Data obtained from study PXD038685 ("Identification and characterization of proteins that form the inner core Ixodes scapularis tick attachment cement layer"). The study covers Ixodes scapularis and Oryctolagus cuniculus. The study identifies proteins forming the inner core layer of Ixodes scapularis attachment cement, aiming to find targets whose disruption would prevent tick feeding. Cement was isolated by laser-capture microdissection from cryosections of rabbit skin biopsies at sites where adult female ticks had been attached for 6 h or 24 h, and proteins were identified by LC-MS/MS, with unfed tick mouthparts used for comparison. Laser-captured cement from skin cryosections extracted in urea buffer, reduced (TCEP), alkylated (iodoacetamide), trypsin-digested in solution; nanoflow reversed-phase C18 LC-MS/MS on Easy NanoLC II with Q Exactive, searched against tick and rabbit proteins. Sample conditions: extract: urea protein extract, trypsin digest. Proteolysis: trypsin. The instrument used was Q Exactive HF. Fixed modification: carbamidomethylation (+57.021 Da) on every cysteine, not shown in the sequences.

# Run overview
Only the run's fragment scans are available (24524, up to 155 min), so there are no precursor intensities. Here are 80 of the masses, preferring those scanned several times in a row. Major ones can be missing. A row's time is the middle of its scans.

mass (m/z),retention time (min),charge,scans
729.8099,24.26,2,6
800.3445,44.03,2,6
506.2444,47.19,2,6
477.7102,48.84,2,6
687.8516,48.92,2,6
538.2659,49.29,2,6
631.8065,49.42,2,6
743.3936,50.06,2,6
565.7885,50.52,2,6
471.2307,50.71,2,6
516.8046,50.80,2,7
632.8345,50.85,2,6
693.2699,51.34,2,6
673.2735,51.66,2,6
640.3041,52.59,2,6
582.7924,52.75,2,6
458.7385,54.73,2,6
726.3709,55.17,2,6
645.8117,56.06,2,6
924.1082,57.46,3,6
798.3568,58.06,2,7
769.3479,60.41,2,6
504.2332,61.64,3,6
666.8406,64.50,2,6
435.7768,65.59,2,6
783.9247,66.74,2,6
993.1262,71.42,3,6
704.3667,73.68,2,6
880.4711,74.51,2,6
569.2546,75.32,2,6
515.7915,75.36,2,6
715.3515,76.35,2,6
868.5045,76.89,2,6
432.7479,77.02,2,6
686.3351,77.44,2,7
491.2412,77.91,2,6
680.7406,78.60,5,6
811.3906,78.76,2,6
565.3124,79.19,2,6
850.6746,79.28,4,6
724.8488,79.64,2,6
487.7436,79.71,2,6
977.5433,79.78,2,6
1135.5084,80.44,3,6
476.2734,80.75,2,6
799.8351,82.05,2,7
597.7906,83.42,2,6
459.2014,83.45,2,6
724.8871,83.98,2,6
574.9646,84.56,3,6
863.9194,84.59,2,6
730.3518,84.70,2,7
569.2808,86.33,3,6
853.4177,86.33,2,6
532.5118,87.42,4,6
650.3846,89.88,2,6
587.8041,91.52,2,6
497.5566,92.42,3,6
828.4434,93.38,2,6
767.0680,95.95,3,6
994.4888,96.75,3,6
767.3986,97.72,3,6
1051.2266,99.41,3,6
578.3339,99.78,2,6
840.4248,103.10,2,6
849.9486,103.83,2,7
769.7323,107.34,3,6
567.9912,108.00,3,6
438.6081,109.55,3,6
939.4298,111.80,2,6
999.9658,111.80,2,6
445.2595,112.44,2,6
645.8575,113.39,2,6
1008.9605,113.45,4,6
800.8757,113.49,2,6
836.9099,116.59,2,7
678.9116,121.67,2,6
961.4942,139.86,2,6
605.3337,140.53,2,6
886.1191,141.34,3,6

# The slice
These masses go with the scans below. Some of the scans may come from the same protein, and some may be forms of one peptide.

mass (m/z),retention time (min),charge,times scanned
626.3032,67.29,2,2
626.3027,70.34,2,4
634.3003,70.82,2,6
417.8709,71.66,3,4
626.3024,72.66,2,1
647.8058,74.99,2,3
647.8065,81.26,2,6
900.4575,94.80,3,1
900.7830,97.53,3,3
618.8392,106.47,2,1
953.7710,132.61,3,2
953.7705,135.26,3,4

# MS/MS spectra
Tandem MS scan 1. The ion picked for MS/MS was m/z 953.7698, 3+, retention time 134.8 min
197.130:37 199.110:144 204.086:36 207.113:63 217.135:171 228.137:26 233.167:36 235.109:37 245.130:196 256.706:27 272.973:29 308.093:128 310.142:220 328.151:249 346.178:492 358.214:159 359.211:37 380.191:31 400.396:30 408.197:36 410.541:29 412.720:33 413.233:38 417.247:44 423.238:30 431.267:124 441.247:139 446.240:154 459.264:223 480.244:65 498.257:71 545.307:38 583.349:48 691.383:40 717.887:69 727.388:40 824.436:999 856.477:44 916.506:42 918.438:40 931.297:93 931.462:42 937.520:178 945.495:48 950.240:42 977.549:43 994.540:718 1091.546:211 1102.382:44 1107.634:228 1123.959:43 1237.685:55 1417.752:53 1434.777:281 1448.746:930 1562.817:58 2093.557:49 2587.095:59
Best hit: SFMM[Oxidation]DGDMSM[Oxidation]FLPTEIGLPFYLER (confidence 25%); else SFMMDGDM[Oxidation]SM[Oxidation]FLPTEIGLPFYLER (confidence 25%); else SFM[Oxidation]MDGDMSM[Oxidation]FLPTEIGLPFYLER (confidence 25%)
Marked peaks, assuming the first:
- 417.25: y3
- 727.39: y5
- 824.44: y6
- 412.72: y6 2+
- 937.52: y7
- 994.54: y8
- 1107.63: y9
- 1434.78: y12
- 717.89: y12 2+
- 235.11: b2
- 931.30: b8
- 545.31: y9-H2O 2+
- 1417.75: y12-NH3
- 207.11: a2
- 310.14: PTE-H2O internal
- 328.15: PTE internal
- 358.21: FLP internal
- 408.20: M[Oxidation]FL internal
- 459.26: FLPT internal
- 498.26: PTEIG internal

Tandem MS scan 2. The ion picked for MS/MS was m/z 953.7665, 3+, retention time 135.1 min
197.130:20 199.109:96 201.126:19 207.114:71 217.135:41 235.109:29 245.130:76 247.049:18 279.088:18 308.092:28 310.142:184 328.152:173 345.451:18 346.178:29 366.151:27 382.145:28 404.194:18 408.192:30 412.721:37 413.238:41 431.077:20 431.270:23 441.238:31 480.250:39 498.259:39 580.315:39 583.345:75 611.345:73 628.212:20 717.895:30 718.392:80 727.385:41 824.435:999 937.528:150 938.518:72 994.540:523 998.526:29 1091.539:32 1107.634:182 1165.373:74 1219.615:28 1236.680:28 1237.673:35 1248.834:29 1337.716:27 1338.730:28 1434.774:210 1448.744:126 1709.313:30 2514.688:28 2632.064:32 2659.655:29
Best hit: SFM[Oxidation]MDGDM[Oxidation]SMFLPTEIGLPFYLER (confidence 25%); else SFM[Oxidation]MDGDMSM[Oxidation]FLPTEIGLPFYLER (confidence 25%); else SFMM[Oxidation]DGDM[Oxidation]SMFLPTEIGLPFYLER (confidence 20%); else SFMM[Oxidation]DGDMSM[Oxidation]FLPTEIGLPFYLER (confidence 20%)
Marked peaks, assuming the first:
- 580.32: y4
- 727.39: y5
- 824.44: y6
- 412.72: y6 2+
- 937.53: y7
- 994.54: y8
- 1107.63: y9
- 1236.68: y10
- 1337.72: y11
- 1434.77: y12
- 717.90: y12 2+
- 235.11: b2
- 382.15: b3
- 628.21: b5
- 1165.37: b10
- 207.11: a2
- 199.11: PT internal
- 217.14: PF-CO internal
- 245.13: PF internal
- 310.14: PTE-H2O internal
- 328.15: PTE internal
- 366.15: SMF internal
- 408.19: PFY internal
- 413.24: EIGL internal
- 441.24: LPTE internal
- 498.26: PTEIG internal
- 611.35: PTEIGL internal
- 1237.67: y10 isotope
- 1338.73: y11 isotope

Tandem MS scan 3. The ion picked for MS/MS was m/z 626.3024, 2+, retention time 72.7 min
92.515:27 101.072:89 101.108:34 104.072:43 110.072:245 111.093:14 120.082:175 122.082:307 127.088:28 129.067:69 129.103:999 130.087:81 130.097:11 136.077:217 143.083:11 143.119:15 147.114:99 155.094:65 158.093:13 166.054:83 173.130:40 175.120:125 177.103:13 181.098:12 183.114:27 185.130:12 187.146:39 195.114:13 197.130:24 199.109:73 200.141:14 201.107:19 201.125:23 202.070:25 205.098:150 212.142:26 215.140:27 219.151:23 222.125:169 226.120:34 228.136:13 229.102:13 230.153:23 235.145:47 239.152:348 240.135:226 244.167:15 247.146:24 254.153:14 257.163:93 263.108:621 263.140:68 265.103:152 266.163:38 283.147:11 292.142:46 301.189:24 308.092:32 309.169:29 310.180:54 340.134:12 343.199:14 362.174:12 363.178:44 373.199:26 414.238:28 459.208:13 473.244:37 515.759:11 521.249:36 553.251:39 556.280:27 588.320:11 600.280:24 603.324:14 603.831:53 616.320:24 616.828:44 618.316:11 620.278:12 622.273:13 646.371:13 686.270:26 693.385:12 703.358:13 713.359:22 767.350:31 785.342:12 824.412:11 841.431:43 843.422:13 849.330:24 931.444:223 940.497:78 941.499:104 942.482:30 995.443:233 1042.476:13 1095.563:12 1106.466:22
Best hit: KQPMFM[Oxidation]YYK (confidence 99%)
Marked peaks:
- 147.11: y1
- 310.18: y2
- 473.24: y3
- 620.28: y4
- 767.35: y5
- 995.44: y7
- 257.16: b2
- 553.25: b8 2+
- 129.10: y1-H2O
- 130.09: y1-NH3
- 556.28: y4-CH4SO
- 931.44: y7-CH4SO
- 1106.47: y8-NH3
- 239.15: b2-H2O
- 240.14: b2-NH3
- 101.11: a1
- 686.27: PMFM[Oxidation]Y internal
- 101.07: imm(Q)
- 120.08: imm(F)
- 136.08: imm(Y)

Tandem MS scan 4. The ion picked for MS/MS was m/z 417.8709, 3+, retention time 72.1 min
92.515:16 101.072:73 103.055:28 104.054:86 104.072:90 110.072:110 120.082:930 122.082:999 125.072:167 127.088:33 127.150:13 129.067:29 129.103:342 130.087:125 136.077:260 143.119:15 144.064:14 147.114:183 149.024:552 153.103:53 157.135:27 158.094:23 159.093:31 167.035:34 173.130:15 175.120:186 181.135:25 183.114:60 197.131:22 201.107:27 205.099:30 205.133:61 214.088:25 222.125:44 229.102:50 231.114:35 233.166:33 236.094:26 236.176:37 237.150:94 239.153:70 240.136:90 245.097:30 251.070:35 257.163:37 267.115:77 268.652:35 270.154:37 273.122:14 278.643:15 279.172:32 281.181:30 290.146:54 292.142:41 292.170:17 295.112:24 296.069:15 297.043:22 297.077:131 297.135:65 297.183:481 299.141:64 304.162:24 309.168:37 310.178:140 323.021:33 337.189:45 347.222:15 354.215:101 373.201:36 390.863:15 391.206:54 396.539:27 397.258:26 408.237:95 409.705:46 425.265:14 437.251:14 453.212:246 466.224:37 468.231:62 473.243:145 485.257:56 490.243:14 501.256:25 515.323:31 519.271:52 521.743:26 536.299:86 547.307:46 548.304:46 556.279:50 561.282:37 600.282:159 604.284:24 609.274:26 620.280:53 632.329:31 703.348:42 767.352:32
The same neutral mass as scan 3, in a different charge state. Recurring here: that scan's b2, y1, y2, y3, y4 and y5.
Best hit: KQPMFM[Oxidation]YYK (confidence 99%)
Marked peaks:
- 147.11: y1
- 310.18: y2
- 473.24: y3
- 620.28: y4
- 767.35: y5
- 257.16: b2
- 354.22: b3
- 485.26: b4
- 632.33: b5
- 129.10: y1-H2O
- 130.09: y1-NH3
- 292.17: y2-H2O
- 556.28: y4-CH4SO
- 703.35: y5-CH4SO
- 239.15: b2-H2O
- 240.14: b2-NH3
- 337.19: b3-NH3
- 468.23: b4-NH3
- 396.54: precursor-CH4SO 3+
- 101.07: imm(Q)
- 104.05: imm(M)
- 120.08: imm(F)
- 136.08: imm(Y)

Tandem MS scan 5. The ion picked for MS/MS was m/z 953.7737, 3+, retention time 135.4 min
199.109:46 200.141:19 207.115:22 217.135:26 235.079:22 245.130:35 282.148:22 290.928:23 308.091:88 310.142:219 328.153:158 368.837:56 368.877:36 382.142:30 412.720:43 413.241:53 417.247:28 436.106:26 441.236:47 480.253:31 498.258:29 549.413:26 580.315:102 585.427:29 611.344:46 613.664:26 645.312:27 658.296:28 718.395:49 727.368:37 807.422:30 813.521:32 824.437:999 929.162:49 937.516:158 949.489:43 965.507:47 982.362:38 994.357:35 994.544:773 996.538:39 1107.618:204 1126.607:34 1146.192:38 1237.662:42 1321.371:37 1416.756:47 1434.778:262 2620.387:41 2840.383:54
Best hit: SFM[Oxidation]MDGDMSM[Oxidation]FLPTEIGLPFYLER (confidence 30%); else SFM[Oxidation]MDGDM[Oxidation]SMFLPTEIGLPFYLER (confidence 30%); else SFM[Oxidation]M[Oxidation]DGDMSMFLPTEIGLPFYLER (confidence 25%)
Marked peaks, assuming the first:
- 417.25: y3
- 580.32: y4
- 727.37: y5
- 824.44: y6
- 412.72: y6 2+
- 937.52: y7
- 994.54: y8
- 1107.62: y9
- 1434.78: y12
- 382.14: b3
- 282.15: y4-NH3 2+
- 1416.76: y12-H2O
- 207.12: a2
- 199.11: PT internal
- 217.14: PF-CO internal
- 245.13: PF internal
- 310.14: PTE-H2O internal
- 328.15: PTE internal
- 413.24: EIGL internal
- 441.24: LPTE internal
- 498.26: PTEIG internal
- 611.34: PTEIGL internal

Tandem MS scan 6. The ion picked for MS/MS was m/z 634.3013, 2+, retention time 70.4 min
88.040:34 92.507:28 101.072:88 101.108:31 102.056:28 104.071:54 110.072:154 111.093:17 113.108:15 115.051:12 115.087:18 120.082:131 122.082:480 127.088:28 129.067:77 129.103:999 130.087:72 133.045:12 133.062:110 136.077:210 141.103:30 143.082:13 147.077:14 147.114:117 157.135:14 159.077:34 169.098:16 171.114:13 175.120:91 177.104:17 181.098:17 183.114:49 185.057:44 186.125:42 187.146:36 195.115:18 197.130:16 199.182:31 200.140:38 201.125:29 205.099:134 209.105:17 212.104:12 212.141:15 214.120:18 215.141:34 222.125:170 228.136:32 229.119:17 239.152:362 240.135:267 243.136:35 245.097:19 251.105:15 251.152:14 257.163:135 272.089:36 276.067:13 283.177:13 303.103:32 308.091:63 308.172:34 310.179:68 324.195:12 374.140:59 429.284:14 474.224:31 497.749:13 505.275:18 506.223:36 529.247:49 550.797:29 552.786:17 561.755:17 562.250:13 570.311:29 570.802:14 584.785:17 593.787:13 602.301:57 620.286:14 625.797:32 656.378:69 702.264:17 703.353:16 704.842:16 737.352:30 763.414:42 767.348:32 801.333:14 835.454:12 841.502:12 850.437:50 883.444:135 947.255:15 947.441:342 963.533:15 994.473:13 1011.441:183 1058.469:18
Against scan 4, this peptide measures about 16.00 Da heavier. Shared peaks include scan 4's b2, y1, y2, y4 and y5.
Best hit: KQPM[Oxidation]FM[Oxidation]YYK (confidence 99%)
Marked peaks:
- 147.11: y1
- 310.18: y2
- 620.29: y4
- 767.35: y5
- 1011.44: y7
- 506.22: y7 2+
- 257.16: b2
- 129.10: y1-H2O
- 130.09: y1-NH3
- 703.35: y5-CH4SO
- 947.44: y7-CH4SO
- 474.22: y7-CH4SO 2+
- 239.15: b2-H2O
- 240.14: b2-NH3
- 101.11: a1
- 602.30: precursor-CH4SO 2+
- 702.26: PM[Oxidation]FM[Oxidation]Y internal
- 101.07: imm(Q)
- 120.08: imm(F)
- 136.08: imm(Y)

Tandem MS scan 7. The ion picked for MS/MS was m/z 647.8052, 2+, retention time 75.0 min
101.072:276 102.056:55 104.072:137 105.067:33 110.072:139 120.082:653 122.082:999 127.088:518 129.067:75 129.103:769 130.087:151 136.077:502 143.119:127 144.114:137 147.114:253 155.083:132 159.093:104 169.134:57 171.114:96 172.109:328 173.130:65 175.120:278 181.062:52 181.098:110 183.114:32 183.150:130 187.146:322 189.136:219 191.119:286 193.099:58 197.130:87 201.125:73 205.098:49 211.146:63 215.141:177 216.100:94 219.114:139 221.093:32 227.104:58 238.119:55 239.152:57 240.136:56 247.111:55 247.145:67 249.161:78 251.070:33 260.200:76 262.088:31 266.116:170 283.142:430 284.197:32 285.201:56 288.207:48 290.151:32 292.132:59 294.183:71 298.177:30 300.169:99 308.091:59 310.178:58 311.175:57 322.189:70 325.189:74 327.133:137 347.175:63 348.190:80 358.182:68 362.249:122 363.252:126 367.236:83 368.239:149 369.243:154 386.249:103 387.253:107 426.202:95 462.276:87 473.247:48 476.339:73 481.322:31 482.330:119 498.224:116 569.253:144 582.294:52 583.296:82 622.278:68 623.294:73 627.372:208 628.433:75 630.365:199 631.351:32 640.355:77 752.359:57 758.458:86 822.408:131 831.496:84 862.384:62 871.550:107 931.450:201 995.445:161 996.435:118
Compared with scan 4, the neutral mass is about 43.00 Da heavier. Shared peaks include that scan's y1, y2 and y3. Moved by the same mass: that scan's b2 to 300.17.
Best hit: K[Carbamyl]QPMFM[Oxidation]YYK (confidence 70%); else [Carbamyl]-KQPMFM[Oxidation]YYK (confidence 10%); else [Carbamyl]-KQPM[Oxidation]FMYYK (confidence 10%)
Marked peaks, assuming the first:
- 147.11: y1
- 310.18: y2
- 473.25: y3
- 995.45: y7
- 498.22: y7 2+
- 300.17: b2
- 129.10: y1-H2O
- 130.09: y1-NH3
- 931.45: y7-CH4SO
- 283.14: b2-NH3
- 144.11: a1
- 101.07: imm(Q)
- 120.08: imm(F)
- 136.08: imm(Y)

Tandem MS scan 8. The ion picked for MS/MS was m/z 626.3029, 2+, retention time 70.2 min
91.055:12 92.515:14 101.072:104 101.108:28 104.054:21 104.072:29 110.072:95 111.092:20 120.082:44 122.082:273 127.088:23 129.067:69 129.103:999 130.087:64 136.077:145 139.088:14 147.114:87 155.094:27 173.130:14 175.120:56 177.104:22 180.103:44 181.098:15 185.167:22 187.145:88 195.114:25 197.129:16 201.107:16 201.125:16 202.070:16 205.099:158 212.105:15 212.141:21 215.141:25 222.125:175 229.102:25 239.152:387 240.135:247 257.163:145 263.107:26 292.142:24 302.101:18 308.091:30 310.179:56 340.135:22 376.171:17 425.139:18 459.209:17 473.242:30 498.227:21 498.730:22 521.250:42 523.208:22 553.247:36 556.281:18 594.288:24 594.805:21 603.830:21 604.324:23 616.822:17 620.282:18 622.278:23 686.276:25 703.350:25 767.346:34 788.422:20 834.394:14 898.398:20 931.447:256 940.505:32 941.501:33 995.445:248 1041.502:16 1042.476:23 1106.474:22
The same neutral mass as scan 4, at another charge, but 2 min earlier. Shared peaks include that scan's b2, y1, y2, y3, y4 and y5.
Best hit: KQPMFM[Oxidation]YYK (confidence 99%)
Marked peaks:
- 147.11: y1
- 310.18: y2
- 473.24: y3
- 620.28: y4
- 767.35: y5
- 898.40: y6
- 995.45: y7
- 498.23: y7 2+
- 257.16: b2
- 553.25: b8 2+
- 129.10: y1-H2O
- 130.09: y1-NH3
- 556.28: y4-CH4SO
- 703.35: y5-CH4SO
- 834.39: y6-CH4SO
- 931.45: y7-CH4SO
- 1106.47: y8-NH3
- 239.15: b2-H2O
- 240.14: b2-NH3
- 101.11: a1
- 376.17: PMF internal
- 523.21: PMFM[Oxidation] internal
- 686.28: PMFM[Oxidation]Y internal
- 101.07: imm(Q)
- 104.05: imm(M)
- 120.08: imm(F)
- 136.08: imm(Y)
- 498.73: y7 2+ isotope

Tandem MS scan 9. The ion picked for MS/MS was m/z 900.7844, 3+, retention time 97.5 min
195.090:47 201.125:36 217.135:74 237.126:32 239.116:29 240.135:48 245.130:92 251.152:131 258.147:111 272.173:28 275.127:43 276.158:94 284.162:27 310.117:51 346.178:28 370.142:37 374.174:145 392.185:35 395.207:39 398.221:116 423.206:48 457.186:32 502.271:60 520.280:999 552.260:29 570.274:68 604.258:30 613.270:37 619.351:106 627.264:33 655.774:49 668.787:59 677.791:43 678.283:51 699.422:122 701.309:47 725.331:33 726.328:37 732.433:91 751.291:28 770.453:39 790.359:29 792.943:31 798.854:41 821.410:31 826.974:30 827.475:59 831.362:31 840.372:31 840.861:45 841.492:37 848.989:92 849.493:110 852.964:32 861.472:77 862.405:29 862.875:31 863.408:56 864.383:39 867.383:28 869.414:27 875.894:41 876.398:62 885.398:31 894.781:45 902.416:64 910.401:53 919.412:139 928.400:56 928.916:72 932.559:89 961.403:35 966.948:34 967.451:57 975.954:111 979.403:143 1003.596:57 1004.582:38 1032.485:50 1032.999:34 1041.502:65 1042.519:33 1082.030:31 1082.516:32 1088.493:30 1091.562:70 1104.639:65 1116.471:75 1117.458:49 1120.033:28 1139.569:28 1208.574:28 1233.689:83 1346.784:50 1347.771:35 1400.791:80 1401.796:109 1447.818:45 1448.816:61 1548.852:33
Best hit: IN[Deamidated]GHFM[Oxidation]FDHHTIETASILVPFEK (confidence 95%)
Marked peaks:
- 276.16: y2
- 520.28: y4
- 619.35: y5
- 732.43: y6
- 932.56: y8
- 1003.60: y9
- 1104.64: y10
- 1233.69: y11
- 1346.78: y12
- 1447.82: y13
- 792.94: y14 2+
- 861.47: y15 2+
- 423.21: b4
- 570.27: b5
- 864.38: b7
- 979.40: b8
- 1116.47: b9
- 627.26: b10 2+
- 677.79: b11 2+
- 798.85: b13 2+
- 928.40: b16 2+
- 1041.50: b18 2+
- 1139.57: b20 2+
- 502.27: y4-H2O
- 852.96: y15-NH3 2+
- 552.26: b5-H2O
- 961.40: b8-H2O
- 668.79: b11-H2O 2+
- 725.33: b12-H2O 2+
- 790.36: b13-NH3 2+
- 840.37: b14-H2O 2+
- 840.86: b14-NH3 2+
- 875.89: b15-H2O 2+
- 876.40: b15-NH3 2+
- 919.41: b16-H2O 2+
- 975.95: b17-H2O 2+
- 1032.49: b18-H2O 2+
- 1033.00: b18-NH3 2+
- 1082.03: b19-H2O 2+
- 1082.52: b19-NH3 2+
- 201.13: a2
- 258.15: a3
- 395.21: a4
- 894.78: precursor-H2O 3+
- 195.09: GH internal
- 217.14: PF-CO internal
- 239.12: HT internal
- 245.13: PF internal
- 275.13: HH internal
- 310.12: N[Deamidated]GH internal
- 374.17: PFE internal
- 457.19: N[Deamidated]GHF internal
- 1448.82: y13 isotope

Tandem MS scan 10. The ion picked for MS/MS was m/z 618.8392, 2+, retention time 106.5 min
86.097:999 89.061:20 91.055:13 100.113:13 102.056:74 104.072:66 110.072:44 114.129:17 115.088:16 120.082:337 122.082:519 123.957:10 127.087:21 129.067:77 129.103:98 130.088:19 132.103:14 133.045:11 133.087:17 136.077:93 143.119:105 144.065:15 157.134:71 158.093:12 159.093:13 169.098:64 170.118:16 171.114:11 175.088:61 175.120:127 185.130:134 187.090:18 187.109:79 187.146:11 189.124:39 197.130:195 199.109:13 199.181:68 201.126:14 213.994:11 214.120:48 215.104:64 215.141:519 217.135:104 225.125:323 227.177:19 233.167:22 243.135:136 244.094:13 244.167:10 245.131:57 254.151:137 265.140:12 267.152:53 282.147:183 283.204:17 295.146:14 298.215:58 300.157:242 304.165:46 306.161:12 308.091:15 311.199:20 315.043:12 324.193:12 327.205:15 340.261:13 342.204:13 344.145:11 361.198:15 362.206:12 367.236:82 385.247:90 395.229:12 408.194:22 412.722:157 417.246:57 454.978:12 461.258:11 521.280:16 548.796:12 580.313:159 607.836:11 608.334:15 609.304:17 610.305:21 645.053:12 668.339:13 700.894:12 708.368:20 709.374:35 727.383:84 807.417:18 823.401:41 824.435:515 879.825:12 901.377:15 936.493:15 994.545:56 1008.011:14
Best hit: EIGLPFYLER (confidence 99%)
Marked peaks:
- 175.12: y1
- 304.17: y2
- 417.25: y3
- 580.31: y4
- 727.38: y5
- 824.44: y6
- 412.72: y6 2+
- 994.55: y8
- 243.14: b2
- 300.16: b3
- 158.09: y1-NH3
- 709.37: y5-H2O
- 225.13: b2-H2O
- 282.15: b3-H2O
- 395.23: b4-H2O
- 102.06: a1
- 215.14: a2
- 143.12: IG-CO internal
- 171.11: IG internal
- 217.14: PF-CO internal
- 245.13: PF internal
- 408.19: PFY internal
- 521.28: LPFY internal
- 86.10: imm(L/I)
- 120.08: imm(F)
- 136.08: imm(Y)

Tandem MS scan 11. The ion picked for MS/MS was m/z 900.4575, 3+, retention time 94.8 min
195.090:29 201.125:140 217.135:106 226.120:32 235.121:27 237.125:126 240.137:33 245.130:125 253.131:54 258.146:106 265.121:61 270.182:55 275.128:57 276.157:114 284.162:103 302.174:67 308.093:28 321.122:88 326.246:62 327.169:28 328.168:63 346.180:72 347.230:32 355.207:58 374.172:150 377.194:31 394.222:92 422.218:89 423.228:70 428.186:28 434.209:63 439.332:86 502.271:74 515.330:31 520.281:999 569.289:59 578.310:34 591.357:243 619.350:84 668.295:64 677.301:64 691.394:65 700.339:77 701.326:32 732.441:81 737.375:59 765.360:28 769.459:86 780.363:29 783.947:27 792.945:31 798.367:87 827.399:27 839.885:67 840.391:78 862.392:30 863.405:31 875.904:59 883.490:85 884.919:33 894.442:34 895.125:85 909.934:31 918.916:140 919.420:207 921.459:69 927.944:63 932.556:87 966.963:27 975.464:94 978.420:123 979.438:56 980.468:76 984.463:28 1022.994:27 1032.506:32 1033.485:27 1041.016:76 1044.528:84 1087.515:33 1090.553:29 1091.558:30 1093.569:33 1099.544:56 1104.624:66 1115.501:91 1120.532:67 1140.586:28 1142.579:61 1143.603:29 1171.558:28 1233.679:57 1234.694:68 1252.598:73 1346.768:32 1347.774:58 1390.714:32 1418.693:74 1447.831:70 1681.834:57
Against scan 9, this peptide measures about 0.98 Da lighter. Recurring here: scan 9's y5, y6, y8, y10, y11, y12, y13 and y14 2+. Moved by the same mass: that scan's b4 to 422.22, b5 to 569.29, b7 to 863.41, b8 to 978.42, b9 to 1115.50.
Best hit: INGHFM[Oxidation]FDHHTIETASILVPFEK (confidence 99%)
Marked peaks:
- 276.16: y2
- 423.23: y3
- 520.28: y4
- 619.35: y5
- 732.44: y6
- 932.56: y8
- 1104.62: y10
- 1233.68: y11
- 1346.77: y12
- 1447.83: y13
- 792.95: y14 2+
- 422.22: b4
- 569.29: b5
- 863.41: b7
- 978.42: b8
- 1115.50: b9
- 677.30: b11 2+
- 798.37: b13 2+
- 984.46: b17 2+
- 1041.02: b18 2+
- 1090.55: b19 2+
- 258.15: y2-H2O
- 502.27: y4-H2O
- 783.95: y14-H2O 2+
- 668.30: b11-H2O 2+
- 839.89: b14-H2O 2+
- 840.39: b14-NH3 2+
- 875.90: b15-NH3 2+
- 918.92: b16-H2O 2+
- 919.42: b16-NH3 2+
- 975.46: b17-H2O 2+
- 1032.51: b18-NH3 2+
- 394.22: a4
- 894.44: precursor-H2O 3+
- 195.09: GH internal
- 201.13: SI internal
- 217.14: PF-CO internal
- 245.13: PF internal
- 275.13: HH internal
- 326.25: ILV internal
- 374.17: PFE internal

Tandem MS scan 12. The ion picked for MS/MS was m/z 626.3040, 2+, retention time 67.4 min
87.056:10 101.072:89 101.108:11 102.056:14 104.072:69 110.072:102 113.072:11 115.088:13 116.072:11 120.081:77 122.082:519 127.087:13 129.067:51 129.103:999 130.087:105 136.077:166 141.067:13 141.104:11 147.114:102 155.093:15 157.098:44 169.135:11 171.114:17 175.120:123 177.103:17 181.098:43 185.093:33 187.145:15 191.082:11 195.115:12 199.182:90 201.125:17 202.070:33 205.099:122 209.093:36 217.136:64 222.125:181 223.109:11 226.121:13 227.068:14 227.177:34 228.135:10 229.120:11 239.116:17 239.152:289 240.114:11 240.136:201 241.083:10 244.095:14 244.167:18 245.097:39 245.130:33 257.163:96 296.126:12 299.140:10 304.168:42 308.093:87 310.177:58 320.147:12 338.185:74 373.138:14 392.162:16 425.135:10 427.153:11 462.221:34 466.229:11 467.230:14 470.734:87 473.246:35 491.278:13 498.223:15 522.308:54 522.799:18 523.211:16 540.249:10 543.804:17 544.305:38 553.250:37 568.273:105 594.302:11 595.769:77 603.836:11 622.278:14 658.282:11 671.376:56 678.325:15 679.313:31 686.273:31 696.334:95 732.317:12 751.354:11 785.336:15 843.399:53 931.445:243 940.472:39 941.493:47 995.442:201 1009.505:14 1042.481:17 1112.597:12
Same precursor as scan 8, but 3 min earlier. A modification may sit on another residue here, which would move the fragments between the two sites. Shared peaks include scan 8's b2, b8 2+, y1, y2, y3, y7 and y7 2+.
Best hit: KQPM[Oxidation]FMYYK (confidence 90%); else KQPMFM[Oxidation]YYK (confidence 5%)
Marked peaks, assuming the first:
- 147.11: y1
- 310.18: y2
- 473.25: y3
- 751.35: y5
- 995.44: y7
- 498.22: y7 2+
- 257.16: b2
- 553.25: b8 2+
- 129.10: y1-H2O
- 130.09: y1-NH3
- 931.45: y7-CH4SO
- 466.23: y7-CH4SO 2+
- 239.15: b2-H2O
- 240.14: b2-NH3
- 101.11: a1
- 594.30: precursor-CH4SO 2+
- 523.21: PM[Oxidation]FM internal
- 686.27: PM[Oxidation]FMY internal
- 101.07: imm(Q)
- 120.08: imm(F)
- 136.08: imm(Y)

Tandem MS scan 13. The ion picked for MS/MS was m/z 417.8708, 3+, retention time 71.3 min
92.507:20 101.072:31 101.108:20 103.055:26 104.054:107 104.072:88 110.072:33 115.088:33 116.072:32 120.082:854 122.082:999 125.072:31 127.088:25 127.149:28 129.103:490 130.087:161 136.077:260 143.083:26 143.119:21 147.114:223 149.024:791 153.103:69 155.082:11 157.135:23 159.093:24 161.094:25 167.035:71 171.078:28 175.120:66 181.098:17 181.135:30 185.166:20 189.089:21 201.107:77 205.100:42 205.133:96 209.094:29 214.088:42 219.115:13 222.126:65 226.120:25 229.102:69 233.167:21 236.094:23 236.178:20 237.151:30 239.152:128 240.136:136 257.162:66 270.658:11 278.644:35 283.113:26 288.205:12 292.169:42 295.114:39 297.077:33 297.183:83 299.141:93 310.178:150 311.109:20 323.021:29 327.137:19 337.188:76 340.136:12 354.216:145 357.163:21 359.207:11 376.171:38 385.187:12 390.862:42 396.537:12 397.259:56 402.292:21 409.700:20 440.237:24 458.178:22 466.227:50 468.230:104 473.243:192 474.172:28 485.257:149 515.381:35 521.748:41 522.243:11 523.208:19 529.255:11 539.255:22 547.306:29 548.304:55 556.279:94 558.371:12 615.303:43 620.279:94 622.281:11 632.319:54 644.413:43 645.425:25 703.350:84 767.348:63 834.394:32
Same precursor as scan 4. Shared peaks include that scan's b2, b3, b4, y1, y2, y3, y4 and y5.
Best hit: KQPMFM[Oxidation]YYK (confidence 99%)
Marked peaks:
- 147.11: y1
- 310.18: y2
- 473.24: y3
- 620.28: y4
- 767.35: y5
- 257.16: b2
- 354.22: b3
- 485.26: b4
- 129.10: y1-H2O
- 130.09: y1-NH3
- 292.17: y2-H2O
- 556.28: y4-CH4SO
- 703.35: y5-CH4SO
- 834.39: y6-CH4SO
- 239.15: b2-H2O
- 240.14: b2-NH3
- 337.19: b3-NH3
- 468.23: b4-NH3
- 615.30: b5-NH3
- 101.11: a1
- 396.54: precursor-CH4SO 3+
- 357.16: QPM internal
- 376.17: PMF internal
- 458.18: FM[Oxidation]Y internal
- 474.17: M[Oxidation]YY internal
- 523.21: PMFM[Oxidation] internal
- 101.07: imm(Q)
- 104.05: imm(M)
- 120.08: imm(F)
- 136.08: imm(Y)

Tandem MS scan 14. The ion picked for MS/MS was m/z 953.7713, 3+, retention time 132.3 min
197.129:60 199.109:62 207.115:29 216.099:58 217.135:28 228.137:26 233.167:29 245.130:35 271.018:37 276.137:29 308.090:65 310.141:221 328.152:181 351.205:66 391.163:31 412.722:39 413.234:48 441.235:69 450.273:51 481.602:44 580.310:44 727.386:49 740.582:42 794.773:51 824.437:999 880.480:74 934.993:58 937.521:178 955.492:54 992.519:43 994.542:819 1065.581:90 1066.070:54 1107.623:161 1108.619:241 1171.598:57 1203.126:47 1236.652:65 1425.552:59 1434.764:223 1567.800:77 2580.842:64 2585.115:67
Best hit: SFM[Oxidation]MDGDMSM[Oxidation]FLPTEIGLPFYLER (confidence 15%); else SFMM[Oxidation]DGDMSM[Oxidation]FLPTEIGLPFYLER (confidence 15%); else SFM[Oxidation]MDGDM[Oxidation]SMFLPTEIGLPFYLER (confidence 15%); else SFMM[Oxidation]DGDM[Oxidation]SMFLPTEIGLPFYLER (confidence 15%)
Marked peaks, assuming the first:
- 580.31: y4
- 727.39: y5
- 824.44: y6
- 412.72: y6 2+
- 937.52: y7
- 994.54: y8
- 1107.62: y9
- 1236.65: y10
- 1434.76: y12
- 1425.55: b12
- 207.12: a2
- 199.11: PT internal
- 217.14: PF-CO internal
- 245.13: PF internal
- 310.14: PTE-H2O internal
- 328.15: PTE internal
- 441.24: LPTE internal

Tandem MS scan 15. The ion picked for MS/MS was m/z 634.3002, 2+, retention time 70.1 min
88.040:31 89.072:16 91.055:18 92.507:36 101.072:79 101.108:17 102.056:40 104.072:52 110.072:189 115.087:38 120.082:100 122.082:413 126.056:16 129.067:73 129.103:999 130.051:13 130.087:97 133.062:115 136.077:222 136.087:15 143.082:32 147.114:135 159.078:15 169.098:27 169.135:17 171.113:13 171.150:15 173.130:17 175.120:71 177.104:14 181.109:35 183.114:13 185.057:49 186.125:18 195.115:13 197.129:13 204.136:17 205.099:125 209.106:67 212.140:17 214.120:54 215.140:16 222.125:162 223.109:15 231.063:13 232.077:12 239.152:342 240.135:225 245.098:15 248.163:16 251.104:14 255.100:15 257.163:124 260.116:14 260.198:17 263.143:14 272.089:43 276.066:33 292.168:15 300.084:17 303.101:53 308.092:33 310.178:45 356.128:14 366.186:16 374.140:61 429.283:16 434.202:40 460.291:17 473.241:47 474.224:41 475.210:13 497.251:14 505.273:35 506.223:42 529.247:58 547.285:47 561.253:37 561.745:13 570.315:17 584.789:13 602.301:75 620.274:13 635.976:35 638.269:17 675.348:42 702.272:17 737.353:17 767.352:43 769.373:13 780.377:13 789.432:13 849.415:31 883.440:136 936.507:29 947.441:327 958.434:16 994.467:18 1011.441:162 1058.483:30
The same precursor as scan 6 and at about the same time. The peaks in common include scan 6's b2, y1, y2, y4, y5, y7 and y7 2+.
Best hit: KQPM[Oxidation]FM[Oxidation]YYK (confidence 99%)
Marked peaks:
- 147.11: y1
- 310.18: y2
- 473.24: y3
- 620.27: y4
- 767.35: y5
- 1011.44: y7
- 506.22: y7 2+
- 257.16: b2
- 958.43: b7
- 561.25: b8 2+
- 129.10: y1-H2O
- 130.09: y1-NH3
- 292.17: y2-H2O
- 947.44: y7-CH4SO
- 474.22: y7-CH4SO 2+
- 561.75: y8-NH3 2+
- 239.15: b2-H2O
- 240.14: b2-NH3
- 101.11: a1
- 602.30: precursor-CH4SO 2+
- 702.27: PM[Oxidation]FM[Oxidation]Y internal
- 101.07: imm(Q)
- 120.08: imm(F)
- 136.08: imm(Y)

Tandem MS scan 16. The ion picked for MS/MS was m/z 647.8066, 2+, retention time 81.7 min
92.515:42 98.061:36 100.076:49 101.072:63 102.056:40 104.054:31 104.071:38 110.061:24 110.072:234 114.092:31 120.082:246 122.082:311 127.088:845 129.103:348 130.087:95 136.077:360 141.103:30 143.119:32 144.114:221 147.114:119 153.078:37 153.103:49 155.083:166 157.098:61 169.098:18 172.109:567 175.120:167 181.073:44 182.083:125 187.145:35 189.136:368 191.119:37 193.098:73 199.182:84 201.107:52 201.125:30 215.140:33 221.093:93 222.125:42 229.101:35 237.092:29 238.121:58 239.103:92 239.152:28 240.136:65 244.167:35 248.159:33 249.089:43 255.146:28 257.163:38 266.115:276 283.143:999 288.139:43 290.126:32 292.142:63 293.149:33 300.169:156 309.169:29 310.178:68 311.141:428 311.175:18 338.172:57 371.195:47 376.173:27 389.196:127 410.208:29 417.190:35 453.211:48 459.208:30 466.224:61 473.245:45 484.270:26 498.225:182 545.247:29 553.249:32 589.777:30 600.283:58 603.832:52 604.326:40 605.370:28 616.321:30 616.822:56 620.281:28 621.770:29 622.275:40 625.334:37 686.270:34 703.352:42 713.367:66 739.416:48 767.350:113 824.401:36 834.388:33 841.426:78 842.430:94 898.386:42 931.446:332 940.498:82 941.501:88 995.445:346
Against scan 6, the neutral mass is about 27.01 Da heavier. The peaks in common include scan 6's y1, y2, y4 and y5.
Best hit: K[Carbamyl]QPMFM[Oxidation]YYK (confidence 80%); else [Carbamyl]-KQPMFM[Oxidation]YYK (confidence 10%)
Marked peaks, assuming the first:
- 147.11: y1
- 310.18: y2
- 473.25: y3
- 620.28: y4
- 767.35: y5
- 898.39: y6
- 995.45: y7
- 498.23: y7 2+
- 300.17: b2
- 338.17: b5 2+
- 129.10: y1-H2O
- 130.09: y1-NH3
- 293.15: y2-NH3
- 703.35: y5-CH4SO
- 834.39: y6-CH4SO
- 931.45: y7-CH4SO
- 466.22: y7-CH4SO 2+
- 283.14: b2-NH3
- 144.11: a1
- 376.17: PMF internal
- 686.27: PMFM[Oxidation]Y internal
- 101.07: imm(Q)
- 104.05: imm(M)
- 120.08: imm(F)
- 136.08: imm(Y)

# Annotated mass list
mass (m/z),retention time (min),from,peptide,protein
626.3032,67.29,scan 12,KQPM[Oxidation]FMYYK (site uncertain),Putative vitellogenin-1 (A0A4D5RGV6)
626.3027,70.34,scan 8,KQPMFM[Oxidation]YYK,Putative vitellogenin-1 (A0A4D5RGV6)
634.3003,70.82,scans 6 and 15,KQPM[Oxidation]FM[Oxidation]YYK,Putative vitellogenin-1 (A0A4D5RGV6)
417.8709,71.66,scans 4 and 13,KQPMFM[Oxidation]YYK,Putative vitellogenin-1 (A0A4D5RGV6)
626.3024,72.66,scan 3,KQPMFM[Oxidation]YYK,Putative vitellogenin-1 (A0A4D5RGV6)
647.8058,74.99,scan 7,K[Carbamyl]QPMFM[Oxidation]YYK (site uncertain),Putative vitellogenin-1 (A0A4D5RGV6)
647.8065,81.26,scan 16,K[Carbamyl]QPMFM[Oxidation]YYK (site uncertain),Putative vitellogenin-1 (A0A4D5RGV6)
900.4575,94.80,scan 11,INGHFM[Oxidation]FDHHTIETASILVPFEK,Putative vitellogenin-1 (A0A4D5RGV6)
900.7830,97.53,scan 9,IN[Deamidated]GHFM[Oxidation]FDHHTIETASILVPFEK,Putative vitellogenin-1 (A0A4D5RGV6)
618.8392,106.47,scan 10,EIGLPFYLER,Putative vitellogenin-1 (A0A4D5RGV6)
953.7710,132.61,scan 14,SFM[Oxidation]MDGDMSM[Oxidation]FLPTEIGLPFYLER (only a guess),"Putative vitellogenin-1 (A0A4D5RGV6), if the peptide is right"
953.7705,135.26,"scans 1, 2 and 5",SFM[Oxidation]MDGDMSM[Oxidation]FLPTEIGLPFYLER (site uncertain),Putative vitellogenin-1 (A0A4D5RGV6)

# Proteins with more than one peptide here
- Scans 2, 3, 4, 5, 6, 7, 8, 9, 10, 11, 12, 13, 15 and 16: 4 peptides of Putative vitellogenin-1 (A0A4D5RGV6). These scans cover residues 859-891 and 915-937 of its 1693 residues. Scans 1 and 14 may belong here too.